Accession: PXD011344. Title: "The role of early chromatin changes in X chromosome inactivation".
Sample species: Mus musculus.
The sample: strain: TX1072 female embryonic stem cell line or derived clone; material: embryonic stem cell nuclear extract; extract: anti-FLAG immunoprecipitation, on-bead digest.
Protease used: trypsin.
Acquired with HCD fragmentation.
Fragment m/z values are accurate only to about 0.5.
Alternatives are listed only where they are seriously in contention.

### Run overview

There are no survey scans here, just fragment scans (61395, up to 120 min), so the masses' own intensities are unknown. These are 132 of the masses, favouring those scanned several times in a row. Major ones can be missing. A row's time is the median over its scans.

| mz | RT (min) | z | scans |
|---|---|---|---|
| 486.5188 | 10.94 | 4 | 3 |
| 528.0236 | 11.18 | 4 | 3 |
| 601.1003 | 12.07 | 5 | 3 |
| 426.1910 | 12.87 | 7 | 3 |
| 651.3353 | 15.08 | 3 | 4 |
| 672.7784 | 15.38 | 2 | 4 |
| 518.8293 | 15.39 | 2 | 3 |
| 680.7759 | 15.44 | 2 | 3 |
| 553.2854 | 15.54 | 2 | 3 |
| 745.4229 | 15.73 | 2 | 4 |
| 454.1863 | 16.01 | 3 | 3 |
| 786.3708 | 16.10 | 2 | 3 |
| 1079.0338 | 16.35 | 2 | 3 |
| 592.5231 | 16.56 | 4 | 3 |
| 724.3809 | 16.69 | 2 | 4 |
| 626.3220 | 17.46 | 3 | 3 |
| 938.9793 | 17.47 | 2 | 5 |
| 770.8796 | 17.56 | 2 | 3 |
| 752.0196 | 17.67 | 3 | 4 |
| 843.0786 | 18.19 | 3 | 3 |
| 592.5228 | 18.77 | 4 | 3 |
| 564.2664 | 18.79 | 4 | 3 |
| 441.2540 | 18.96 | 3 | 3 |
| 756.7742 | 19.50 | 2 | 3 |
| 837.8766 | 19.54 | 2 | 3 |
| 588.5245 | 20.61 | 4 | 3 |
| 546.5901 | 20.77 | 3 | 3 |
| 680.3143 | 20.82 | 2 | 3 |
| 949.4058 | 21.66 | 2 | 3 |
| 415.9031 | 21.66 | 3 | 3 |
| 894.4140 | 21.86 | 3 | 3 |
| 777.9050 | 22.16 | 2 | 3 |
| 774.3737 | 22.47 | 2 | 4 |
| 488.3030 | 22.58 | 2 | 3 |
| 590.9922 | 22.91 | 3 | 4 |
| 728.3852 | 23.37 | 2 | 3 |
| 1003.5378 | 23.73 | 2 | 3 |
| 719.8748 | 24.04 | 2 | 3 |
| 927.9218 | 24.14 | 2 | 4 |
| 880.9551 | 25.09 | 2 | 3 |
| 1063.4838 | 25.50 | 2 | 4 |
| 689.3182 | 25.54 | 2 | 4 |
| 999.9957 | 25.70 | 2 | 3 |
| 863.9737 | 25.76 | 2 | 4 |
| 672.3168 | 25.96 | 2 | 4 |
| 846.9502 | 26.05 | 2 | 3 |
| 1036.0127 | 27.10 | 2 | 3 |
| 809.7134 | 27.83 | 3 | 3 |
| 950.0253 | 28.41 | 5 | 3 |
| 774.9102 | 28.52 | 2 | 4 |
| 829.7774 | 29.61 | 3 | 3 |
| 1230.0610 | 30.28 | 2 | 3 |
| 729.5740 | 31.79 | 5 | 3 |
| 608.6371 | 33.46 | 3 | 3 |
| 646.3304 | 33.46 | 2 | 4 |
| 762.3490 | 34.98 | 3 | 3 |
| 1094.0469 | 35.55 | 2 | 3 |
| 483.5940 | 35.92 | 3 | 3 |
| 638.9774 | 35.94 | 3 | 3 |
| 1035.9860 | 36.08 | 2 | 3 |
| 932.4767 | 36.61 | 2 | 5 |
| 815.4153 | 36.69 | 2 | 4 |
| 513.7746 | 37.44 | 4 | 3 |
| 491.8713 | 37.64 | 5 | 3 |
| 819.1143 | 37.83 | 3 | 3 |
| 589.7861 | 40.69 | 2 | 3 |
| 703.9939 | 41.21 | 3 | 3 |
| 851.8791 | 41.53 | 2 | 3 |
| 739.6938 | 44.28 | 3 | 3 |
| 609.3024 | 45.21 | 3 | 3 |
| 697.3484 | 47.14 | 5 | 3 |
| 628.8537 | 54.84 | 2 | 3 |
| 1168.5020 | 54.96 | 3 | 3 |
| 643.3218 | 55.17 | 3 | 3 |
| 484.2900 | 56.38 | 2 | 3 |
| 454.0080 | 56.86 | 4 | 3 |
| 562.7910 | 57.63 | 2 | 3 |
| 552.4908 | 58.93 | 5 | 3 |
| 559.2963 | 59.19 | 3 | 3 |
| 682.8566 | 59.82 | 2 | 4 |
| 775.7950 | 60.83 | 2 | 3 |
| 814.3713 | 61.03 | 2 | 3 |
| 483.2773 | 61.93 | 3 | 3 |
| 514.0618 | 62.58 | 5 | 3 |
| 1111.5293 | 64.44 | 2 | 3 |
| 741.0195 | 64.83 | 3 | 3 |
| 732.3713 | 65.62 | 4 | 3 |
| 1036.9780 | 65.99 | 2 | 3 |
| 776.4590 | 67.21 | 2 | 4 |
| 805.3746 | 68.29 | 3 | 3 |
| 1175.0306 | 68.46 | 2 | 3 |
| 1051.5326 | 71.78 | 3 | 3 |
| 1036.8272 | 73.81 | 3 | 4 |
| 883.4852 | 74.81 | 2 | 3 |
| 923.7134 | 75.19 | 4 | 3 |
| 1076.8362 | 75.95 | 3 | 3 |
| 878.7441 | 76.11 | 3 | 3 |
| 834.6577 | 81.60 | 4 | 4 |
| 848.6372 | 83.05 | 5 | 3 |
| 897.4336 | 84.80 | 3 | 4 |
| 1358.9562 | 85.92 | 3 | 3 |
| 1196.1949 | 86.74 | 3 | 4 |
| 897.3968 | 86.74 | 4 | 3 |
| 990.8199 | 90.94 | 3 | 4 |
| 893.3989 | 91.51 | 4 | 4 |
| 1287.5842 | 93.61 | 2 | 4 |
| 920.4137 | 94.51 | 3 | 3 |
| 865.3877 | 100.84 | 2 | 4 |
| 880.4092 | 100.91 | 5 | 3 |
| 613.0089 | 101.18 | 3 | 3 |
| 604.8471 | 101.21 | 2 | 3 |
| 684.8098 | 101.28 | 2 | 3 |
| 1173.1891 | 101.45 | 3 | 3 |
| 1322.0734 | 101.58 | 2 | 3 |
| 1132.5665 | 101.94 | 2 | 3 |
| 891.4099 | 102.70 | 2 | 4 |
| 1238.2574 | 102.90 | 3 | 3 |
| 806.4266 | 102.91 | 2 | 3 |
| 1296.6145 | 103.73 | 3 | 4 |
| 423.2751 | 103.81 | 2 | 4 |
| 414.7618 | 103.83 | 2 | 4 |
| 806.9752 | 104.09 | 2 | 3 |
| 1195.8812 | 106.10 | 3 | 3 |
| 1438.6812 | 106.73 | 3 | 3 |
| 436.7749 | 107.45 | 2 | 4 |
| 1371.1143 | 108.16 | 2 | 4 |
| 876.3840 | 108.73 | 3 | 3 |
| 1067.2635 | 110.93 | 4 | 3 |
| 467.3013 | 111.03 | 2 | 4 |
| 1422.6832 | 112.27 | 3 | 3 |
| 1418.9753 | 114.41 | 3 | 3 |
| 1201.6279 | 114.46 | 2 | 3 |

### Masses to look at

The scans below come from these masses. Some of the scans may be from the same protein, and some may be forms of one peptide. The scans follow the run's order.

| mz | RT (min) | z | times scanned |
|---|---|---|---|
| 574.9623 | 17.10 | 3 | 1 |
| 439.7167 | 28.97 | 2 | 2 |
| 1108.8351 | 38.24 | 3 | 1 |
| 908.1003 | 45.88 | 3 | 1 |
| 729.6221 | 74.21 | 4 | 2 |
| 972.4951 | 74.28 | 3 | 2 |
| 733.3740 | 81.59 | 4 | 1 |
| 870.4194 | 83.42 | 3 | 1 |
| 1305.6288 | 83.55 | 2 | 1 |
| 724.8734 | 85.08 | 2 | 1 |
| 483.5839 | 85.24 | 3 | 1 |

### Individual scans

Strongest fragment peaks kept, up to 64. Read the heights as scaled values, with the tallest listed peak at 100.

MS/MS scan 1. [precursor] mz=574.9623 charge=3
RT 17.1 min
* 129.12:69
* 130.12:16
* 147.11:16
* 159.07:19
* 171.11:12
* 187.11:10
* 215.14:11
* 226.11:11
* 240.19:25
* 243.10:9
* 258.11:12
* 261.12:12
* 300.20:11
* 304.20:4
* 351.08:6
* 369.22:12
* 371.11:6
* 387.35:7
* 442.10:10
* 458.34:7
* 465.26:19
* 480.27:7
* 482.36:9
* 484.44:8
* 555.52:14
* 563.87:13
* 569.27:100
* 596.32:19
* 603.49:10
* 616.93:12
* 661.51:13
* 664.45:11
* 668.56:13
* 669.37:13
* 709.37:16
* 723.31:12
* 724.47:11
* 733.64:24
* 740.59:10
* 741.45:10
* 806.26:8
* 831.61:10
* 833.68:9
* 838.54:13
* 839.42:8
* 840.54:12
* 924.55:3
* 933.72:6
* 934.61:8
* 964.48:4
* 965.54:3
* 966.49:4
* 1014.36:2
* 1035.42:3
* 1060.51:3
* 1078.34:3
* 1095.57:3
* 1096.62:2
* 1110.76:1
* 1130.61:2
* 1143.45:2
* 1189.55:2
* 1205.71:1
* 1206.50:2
Ion assignments:
ion	m/z
precursor-H2O+++	569.27
y1-H2O+	129.12
b2-H2O+	240.19
y12++	733.64
y4+	465.26
y5+	596.32
y6+	709.37
y1+	147.11
b9-H2O++	555.52
y7+	838.54
b2+	258.11
b12-NH3++ or b12-H2O++	723.31
b3-H2O+	369.22
y2+	261.12
y10-H2O++	603.49
b4-H2O+ or b12-H2O+++	482.36
y2-H2O+	243.10
y7+ isotope	839.42
b3+	387.35
y8+	966.49
y9+	1095.57
y9+ isotope	1096.62
Peptide candidates:
- EKEIQEKELMGFNK | confident
Protein: Structural maintenance of chromosomes protein 4 (Smc4, Q8CG47)

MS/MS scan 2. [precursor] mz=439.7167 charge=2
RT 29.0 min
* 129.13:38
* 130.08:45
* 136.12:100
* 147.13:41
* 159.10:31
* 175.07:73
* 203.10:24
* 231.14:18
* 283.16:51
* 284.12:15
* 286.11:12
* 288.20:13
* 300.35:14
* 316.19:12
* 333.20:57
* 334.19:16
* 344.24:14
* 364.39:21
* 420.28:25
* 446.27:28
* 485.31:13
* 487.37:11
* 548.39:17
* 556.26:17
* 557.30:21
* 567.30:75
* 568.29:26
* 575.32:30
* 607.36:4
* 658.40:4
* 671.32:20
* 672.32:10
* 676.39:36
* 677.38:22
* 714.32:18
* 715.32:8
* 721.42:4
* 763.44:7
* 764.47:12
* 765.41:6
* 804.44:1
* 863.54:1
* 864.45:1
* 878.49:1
Ion assignments:
ion	m/z
a2+	175.07
y2+	333.20
y1-NH3+	130.08
y1+	147.13
y1-H2O+	129.13
y5+	676.39
immonium W	159.10
y4+	575.32
y3+	446.27
b2+	203.10
y4-H2O+	557.30
b6-H2O+	714.32
y4++	288.20
b3-H2O+	286.11
y2-NH3+	316.19
b6-H2O+ isotope	715.32
y6+	763.44
y5-H2O+	658.40
Peptide candidates:
- DSTEIWK | confident
Protein: 18S rRNA aminocarboxypropyltransferase (Tsr3, Q5HZH2)

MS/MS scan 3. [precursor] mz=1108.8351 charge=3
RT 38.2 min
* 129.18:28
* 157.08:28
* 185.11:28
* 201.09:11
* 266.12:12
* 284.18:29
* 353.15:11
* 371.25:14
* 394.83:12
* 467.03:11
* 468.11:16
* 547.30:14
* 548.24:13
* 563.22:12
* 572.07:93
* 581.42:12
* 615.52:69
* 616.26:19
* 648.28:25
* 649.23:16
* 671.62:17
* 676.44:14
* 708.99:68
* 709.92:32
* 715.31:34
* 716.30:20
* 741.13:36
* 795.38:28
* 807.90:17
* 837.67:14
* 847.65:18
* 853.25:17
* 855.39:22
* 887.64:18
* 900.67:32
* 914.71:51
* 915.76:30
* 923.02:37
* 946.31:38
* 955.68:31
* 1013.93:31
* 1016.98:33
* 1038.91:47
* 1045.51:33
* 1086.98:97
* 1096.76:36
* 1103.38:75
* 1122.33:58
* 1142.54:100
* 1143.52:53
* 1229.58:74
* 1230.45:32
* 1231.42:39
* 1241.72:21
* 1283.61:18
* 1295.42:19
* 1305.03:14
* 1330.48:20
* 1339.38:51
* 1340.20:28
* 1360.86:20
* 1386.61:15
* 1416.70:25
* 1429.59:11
Ion assignments:
ion	m/z
y10+	1142.54
y21++	1086.98
y10++	572.07
y11+	1229.58
y11++	615.52
y22++	1122.33
y10+ isotope	1143.52
y26++	1339.38
y24++	1231.42
y13++	715.31
y9+	1045.51
y11+ isotope	1230.45
b3+	284.18
a2+ or y1-H2O+	157.08
b2+	185.11
b6+	648.28
b17++	855.39
y25++	1295.42
b5-NH3+	468.11
b4+	371.25
b3-H2O+	266.12
b4-H2O+	353.15
y13+	1429.59
Peptide candidates:
- SPVSNYSECDAPGNSNSSVSISPPAESEKQTR | probable
Protein: SR-related CTD-associated factor 11 (Scaf11, E9PZM7)

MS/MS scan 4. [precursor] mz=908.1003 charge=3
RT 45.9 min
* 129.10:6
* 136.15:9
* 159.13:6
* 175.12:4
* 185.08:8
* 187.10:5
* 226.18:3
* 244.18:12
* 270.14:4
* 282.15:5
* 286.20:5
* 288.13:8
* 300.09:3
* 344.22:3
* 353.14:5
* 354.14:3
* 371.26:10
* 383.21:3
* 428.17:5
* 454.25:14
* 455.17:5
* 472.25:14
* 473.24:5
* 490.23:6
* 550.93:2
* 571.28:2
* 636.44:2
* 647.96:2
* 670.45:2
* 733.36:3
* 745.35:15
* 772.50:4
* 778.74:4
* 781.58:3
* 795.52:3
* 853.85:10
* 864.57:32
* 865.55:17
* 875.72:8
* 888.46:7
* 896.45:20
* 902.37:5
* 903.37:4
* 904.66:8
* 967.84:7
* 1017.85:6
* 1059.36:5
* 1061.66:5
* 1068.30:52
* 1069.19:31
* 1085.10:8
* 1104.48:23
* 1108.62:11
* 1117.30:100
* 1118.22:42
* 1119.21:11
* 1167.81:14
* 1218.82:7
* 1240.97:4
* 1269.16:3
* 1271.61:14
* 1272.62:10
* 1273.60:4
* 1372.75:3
Ion assignments:
ion	m/z
y21++	1117.30
y21-H3PO4++ or y20++	1068.30
y8+	864.57
y8+ isotope	865.55
y21+++	745.35
b5-H2O+	472.25
y22++	1167.81
y2+	244.18
b4-H2O+	371.26
b3+	288.13
y16++	888.46
y1-H2O+	129.10
a2+	159.13
b5+	490.23
b2+	187.10
b5-H2O+ isotope	473.24
b3-H2O+	270.14
y14++	781.58
y2-H2O+	226.18
Peptide candidates:
- ADTTTPTTSAITASRSES(+79.97)PPPLSEPK | probable
- ADTTTPTTSAITASRS(+79.97)ESPPPLSEPK | unlikely
Protein: Bromodomain-containing protein 3 (Brd3, Q8K2F0)

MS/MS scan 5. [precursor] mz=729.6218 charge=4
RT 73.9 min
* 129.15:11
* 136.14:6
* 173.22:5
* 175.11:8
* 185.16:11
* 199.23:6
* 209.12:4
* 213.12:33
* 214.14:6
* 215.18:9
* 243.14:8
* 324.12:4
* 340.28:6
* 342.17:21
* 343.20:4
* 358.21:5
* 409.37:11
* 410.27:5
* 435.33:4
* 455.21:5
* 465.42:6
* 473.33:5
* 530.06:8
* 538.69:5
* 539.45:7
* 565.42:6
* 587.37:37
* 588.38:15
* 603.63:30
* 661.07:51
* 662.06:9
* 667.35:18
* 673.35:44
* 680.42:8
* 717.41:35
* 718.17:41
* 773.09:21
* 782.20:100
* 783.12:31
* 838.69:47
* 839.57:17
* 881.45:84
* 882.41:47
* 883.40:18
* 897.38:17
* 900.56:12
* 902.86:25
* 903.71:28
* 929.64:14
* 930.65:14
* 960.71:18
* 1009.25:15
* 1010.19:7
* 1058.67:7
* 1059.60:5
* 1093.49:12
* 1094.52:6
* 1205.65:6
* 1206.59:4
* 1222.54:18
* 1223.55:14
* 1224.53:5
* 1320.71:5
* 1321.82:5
Ion assignments:
ion	m/z
y13++	782.20
b8-H2O+	881.45
y11++	661.07
b8-H2O+ isotope	882.41
y14++	838.69
y17+++	673.35
y5+	587.37
y12++	717.41
y10++	603.63
y15++	902.86
y17-H2O+++ or y17-NH3+++	667.35
y16++	960.71
b11-H2O+	1222.54
y23+++	897.38
y17++	1009.25
y5+ isotope	588.38
y8+ or b16++	929.64
b10-H2O+	1093.49
y9++	530.06
b6-H2O+	680.42
y1+	175.11
y9+	1058.67
y10+	1205.65
a2+	199.23
b5-H2O+	565.42
y8++	465.42
y6++	358.21
y11+	1320.71
y9+ isotope	1059.60
y4-NH3+	473.33
y11+ isotope	1321.82
b2-H2O+	209.12
y10+ isotope	1206.59
Peptide candidates:
- EPSLRDSNPDEIEIDFETLKPTTLR | confident
Protein: Bromodomain-containing protein 3 (Brd3, Q8K2F0)

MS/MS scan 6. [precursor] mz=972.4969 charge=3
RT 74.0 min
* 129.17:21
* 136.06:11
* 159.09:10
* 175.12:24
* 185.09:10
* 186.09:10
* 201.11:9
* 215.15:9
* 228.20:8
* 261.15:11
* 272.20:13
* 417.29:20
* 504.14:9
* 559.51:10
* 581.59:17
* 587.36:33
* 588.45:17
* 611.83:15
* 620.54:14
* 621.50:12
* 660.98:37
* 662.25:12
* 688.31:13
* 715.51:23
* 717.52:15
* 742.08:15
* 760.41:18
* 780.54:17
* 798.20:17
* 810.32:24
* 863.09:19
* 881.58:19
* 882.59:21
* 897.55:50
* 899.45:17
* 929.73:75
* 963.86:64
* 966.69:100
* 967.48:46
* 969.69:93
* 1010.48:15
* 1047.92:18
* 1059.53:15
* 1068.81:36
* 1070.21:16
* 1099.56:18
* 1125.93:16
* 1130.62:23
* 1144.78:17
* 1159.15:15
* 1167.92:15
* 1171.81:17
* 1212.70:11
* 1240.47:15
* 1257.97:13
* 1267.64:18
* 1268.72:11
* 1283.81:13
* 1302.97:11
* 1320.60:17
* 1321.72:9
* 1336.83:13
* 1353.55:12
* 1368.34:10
Same neutral mass as scan 5, at another charge and at about the same time. Recurring here: that scan's y1+, y5+, y11+, y11++, y12++ and y23+++.
Ion assignments:
ion	m/z
precursor-H2O+++	966.69
y8+ or b16++	929.73
y23+++	897.55
y11++	660.98
y5+	587.36
y1+	175.12
y6+	715.51
y11+	1320.60
b8+	899.45
y5+ isotope	588.45
b11+	1240.47
b13++	742.08
y12++	717.52
b12+	1353.55
y14+++	559.51
y11+ isotope	1321.72
Peptide candidates:
- EPSLRDSNPDEIEIDFETLKPTTLR | probable
Protein: Bromodomain-containing protein 3 (Brd3, Q8K2F0)

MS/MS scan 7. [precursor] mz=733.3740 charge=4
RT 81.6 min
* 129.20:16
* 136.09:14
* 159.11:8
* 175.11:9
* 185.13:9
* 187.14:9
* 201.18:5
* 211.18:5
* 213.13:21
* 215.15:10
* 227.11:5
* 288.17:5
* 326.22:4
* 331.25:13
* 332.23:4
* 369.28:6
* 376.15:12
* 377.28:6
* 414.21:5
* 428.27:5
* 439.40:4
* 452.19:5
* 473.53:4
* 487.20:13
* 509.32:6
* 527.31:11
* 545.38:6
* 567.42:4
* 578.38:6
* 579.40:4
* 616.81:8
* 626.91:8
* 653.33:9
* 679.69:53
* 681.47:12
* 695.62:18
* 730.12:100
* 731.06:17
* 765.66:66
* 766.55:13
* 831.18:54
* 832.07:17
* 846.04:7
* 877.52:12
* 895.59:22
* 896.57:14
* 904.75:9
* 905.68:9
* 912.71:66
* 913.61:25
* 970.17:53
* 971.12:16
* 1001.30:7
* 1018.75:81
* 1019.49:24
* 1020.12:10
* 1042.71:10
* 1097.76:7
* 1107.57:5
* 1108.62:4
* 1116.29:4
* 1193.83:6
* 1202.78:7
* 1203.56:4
Ion assignments:
ion	m/z
y12++	730.12
y17++	1018.75
y13++	765.66
y15++	912.71
y14++	831.18
y16++	970.17
y17+++	679.69
b9+	895.59
immonium Y	136.09
b9+ isotope	896.57
y2+	331.25
y11++	681.47
b9-H2O+	877.52
b5+	527.31
b2+	215.15
y1+	175.11
a2+	187.14
y10++	616.81
y21++	1202.78
y19++	1097.76
b5-H2O+	509.32
b7++	369.28
b11+	1107.57
y4++	288.17
y3-H2O+	428.27
b4+	414.21
y9++	567.42
b11+ isotope	1108.62
Peptide candidates:
- VDAKLPIGTPDYMAPEVLTVMNEDRR | confident
Protein: Citron Rho-interacting kinase (Cit, P49025)

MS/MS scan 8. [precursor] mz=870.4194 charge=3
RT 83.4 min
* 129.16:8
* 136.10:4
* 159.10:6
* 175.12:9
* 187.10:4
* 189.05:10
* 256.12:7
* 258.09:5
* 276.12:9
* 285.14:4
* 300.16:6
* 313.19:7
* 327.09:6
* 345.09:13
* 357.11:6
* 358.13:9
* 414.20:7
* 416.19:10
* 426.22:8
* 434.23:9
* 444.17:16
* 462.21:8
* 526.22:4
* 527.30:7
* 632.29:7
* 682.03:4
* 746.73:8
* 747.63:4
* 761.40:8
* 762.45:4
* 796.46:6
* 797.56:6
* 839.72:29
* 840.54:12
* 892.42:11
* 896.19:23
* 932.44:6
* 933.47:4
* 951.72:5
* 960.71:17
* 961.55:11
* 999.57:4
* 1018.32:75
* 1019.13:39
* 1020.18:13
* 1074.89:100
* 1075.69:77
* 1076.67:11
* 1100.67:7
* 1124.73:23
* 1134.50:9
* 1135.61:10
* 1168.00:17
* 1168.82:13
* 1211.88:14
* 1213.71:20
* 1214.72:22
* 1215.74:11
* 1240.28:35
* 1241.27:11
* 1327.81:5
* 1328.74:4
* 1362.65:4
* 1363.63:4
Ion assignments:
ion	m/z
y18++	1074.89
y17++	1018.32
y14++	839.72
y15++	896.19
y16++	960.71
y20++	1168.00
b5-H2O+	444.17
b4-H2O+	345.09
y7+	892.42
b2+	189.05
y1+	175.12
b3+	276.12
y9+	1134.50
y6+	761.40
y12++	746.73
b5+	462.21
y5+	632.29
b9+	932.44
b3-H2O+	258.09
y6+ isotope	762.45
y11+	1362.65
y11+ isotope	1363.63
y11++	682.03
b9+ isotope	933.47
Peptide candidates:
- MGSSVIDEISVEEVNKMESQLER | confident
Protein: Structural maintenance of chromosomes protein 4 (Smc4, Q8CG47)

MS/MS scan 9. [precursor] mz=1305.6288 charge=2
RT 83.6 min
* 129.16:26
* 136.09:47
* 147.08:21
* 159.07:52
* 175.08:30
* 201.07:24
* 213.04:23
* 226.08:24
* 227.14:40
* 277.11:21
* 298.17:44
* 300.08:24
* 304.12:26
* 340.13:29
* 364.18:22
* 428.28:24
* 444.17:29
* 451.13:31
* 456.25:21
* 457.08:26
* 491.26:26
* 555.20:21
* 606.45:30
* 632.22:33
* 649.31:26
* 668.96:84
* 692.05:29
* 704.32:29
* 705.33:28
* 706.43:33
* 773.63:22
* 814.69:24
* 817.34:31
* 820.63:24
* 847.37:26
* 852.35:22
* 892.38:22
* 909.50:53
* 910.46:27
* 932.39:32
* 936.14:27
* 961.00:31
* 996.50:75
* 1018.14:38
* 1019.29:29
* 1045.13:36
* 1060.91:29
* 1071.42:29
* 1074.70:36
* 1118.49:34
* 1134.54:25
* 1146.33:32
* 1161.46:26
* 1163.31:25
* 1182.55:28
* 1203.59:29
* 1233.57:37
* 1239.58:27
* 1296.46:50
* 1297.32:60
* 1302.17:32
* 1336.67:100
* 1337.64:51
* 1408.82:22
Ion assignments:
ion	m/z
precursor-H2O++	1296.46
y17++	1018.14
y10+	1233.57
y18++	1074.70
b11+	1118.49
y5+	632.22
b9+	932.39
y1+	175.08
b5-H2O+	444.17
y22++	1239.58
y2+	304.12
y9+	1134.54
y7+	892.38
Peptide candidates:
- MGSSVIDEISVEEVNKMESQLER isolated at M+1 | confident
Protein: Structural maintenance of chromosomes protein 4 (Smc4, Q8CG47)

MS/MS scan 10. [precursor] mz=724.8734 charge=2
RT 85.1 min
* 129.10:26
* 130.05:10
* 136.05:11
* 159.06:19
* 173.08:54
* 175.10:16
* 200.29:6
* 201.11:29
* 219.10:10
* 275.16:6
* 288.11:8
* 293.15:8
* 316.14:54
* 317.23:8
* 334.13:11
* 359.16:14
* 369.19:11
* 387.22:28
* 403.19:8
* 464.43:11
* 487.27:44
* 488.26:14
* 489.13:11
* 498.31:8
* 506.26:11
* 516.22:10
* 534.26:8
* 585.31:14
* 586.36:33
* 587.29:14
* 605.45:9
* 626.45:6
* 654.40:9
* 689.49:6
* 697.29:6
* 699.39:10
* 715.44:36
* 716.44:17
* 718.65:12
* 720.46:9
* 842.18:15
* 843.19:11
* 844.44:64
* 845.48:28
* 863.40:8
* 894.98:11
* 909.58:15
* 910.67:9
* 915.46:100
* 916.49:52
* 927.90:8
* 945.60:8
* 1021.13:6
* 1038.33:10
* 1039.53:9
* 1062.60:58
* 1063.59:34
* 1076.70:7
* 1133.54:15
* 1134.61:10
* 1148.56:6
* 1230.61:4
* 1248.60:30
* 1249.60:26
Ion assignments:
ion	m/z
y9+	915.46
y8+	844.44
y10+	1062.60
a2+	173.08
b3+	316.14
y9+ isotope	916.49
y5+	487.27
y7+	715.44
y10+ isotope	1063.59
y6+	586.36
y12+	1248.60
b2+	201.11
y8+ isotope	845.48
b4+	387.22
y12+ isotope	1249.60
y7+ isotope	716.44
y1+	175.10
y11+	1133.54
y3+ or a4+	359.16
y5+ isotope	488.26
a5+	506.26
b4-H2O+	369.19
b5-H2O+	516.22
y11+ isotope	1134.61
b8+	863.40
a3+ or y2+	288.11
b5+	534.26
y7-H2O+	697.29
y12-H2O+	1230.61
Peptide candidates:
- SLDAFAEEVGAALR | confident
Protein: 18S rRNA aminocarboxypropyltransferase (Tsr3, Q5HZH2)

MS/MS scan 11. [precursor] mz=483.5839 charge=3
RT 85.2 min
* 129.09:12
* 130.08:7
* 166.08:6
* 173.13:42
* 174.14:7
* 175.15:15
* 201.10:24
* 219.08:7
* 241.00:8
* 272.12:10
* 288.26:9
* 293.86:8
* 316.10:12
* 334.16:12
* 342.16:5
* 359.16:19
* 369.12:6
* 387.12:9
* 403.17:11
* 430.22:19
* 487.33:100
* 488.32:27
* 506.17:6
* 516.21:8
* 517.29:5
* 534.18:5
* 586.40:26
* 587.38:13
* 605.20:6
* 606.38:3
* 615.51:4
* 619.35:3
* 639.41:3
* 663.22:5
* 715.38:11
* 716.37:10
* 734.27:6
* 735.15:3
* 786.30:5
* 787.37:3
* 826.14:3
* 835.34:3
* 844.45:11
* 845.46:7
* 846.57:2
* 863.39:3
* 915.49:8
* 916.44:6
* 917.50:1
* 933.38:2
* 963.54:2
Same neutral mass as scan 10, in a different charge state and at about the same time. Recurring here: that scan's b5+, b8+, y1+, y5+, y6+, y7+, y8+ and y9+.
Ion assignments:
ion	m/z
y5+	487.33
a2+	173.13
y5+ isotope	488.32
y6+	586.40
b2+	201.10
y4+	430.22
y3+ or a4+	359.16
y1+	175.15
y6+ isotope	587.38
b3+	316.10
y7+	715.38
y8+	844.45
y2+	288.26
b4+	387.12
b5-H2O+	516.21
y9+	915.49
y6++	293.86
y8+ isotope	845.46
b4-H2O+	369.12
b7+	734.27
b6+	605.20
b5+	534.18
y3-NH3+	342.16
b7+ isotope	735.15
b8+	863.39
Peptide candidates:
- SLDAFAEEVGAALR | confident
Protein: 18S rRNA aminocarboxypropyltransferase (Tsr3, Q5HZH2)

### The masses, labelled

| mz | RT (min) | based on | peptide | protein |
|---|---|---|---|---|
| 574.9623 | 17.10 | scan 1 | EKEIQEKELMGFNK | Smc4 |
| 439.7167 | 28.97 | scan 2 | DSTEIWK | Tsr3 |
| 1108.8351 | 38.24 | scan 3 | SPVSNYSECDAPGNSNSSVSISPPAESEKQTR | Scaf11 |
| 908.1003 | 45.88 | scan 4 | ADTTTPTTSAITASRSES(+79.97)PPPLSEPK (site uncertain) | Brd3 |
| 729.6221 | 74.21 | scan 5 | EPSLRDSNPDEIEIDFETLKPTTLR | Brd3 |
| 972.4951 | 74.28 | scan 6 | EPSLRDSNPDEIEIDFETLKPTTLR | Brd3 |
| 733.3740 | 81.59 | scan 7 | VDAKLPIGTPDYMAPEVLTVMNEDRR | Cit |
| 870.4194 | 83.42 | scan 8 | MGSSVIDEISVEEVNKMESQLER | Smc4 |
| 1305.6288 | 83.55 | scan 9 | MGSSVIDEISVEEVNKMESQLER isolated at M+1 | Smc4 |
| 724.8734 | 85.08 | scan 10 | SLDAFAEEVGAALR | Tsr3 |
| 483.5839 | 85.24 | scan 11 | SLDAFAEEVGAALR | Tsr3 |

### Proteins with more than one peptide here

- Scans 1, 8 and 9: 2 peptides of Structural maintenance of chromosomes protein 4 (Smc4, Q8CG47). These scans cover residues 475-488 and 761-783 of its 1286 residues.
- Scans 2, 10 and 11: 2 peptides of 18S rRNA aminocarboxypropyltransferase (Tsr3, Q5HZH2). These scans cover residues 24-37 and 309-315 of its 323 residues.
- Scans 4, 5 and 6: 2 peptides of Bromodomain-containing protein 3 (Brd3, Q8K2F0). These scans cover residues 245-270 and 604-628 of its 726 residues.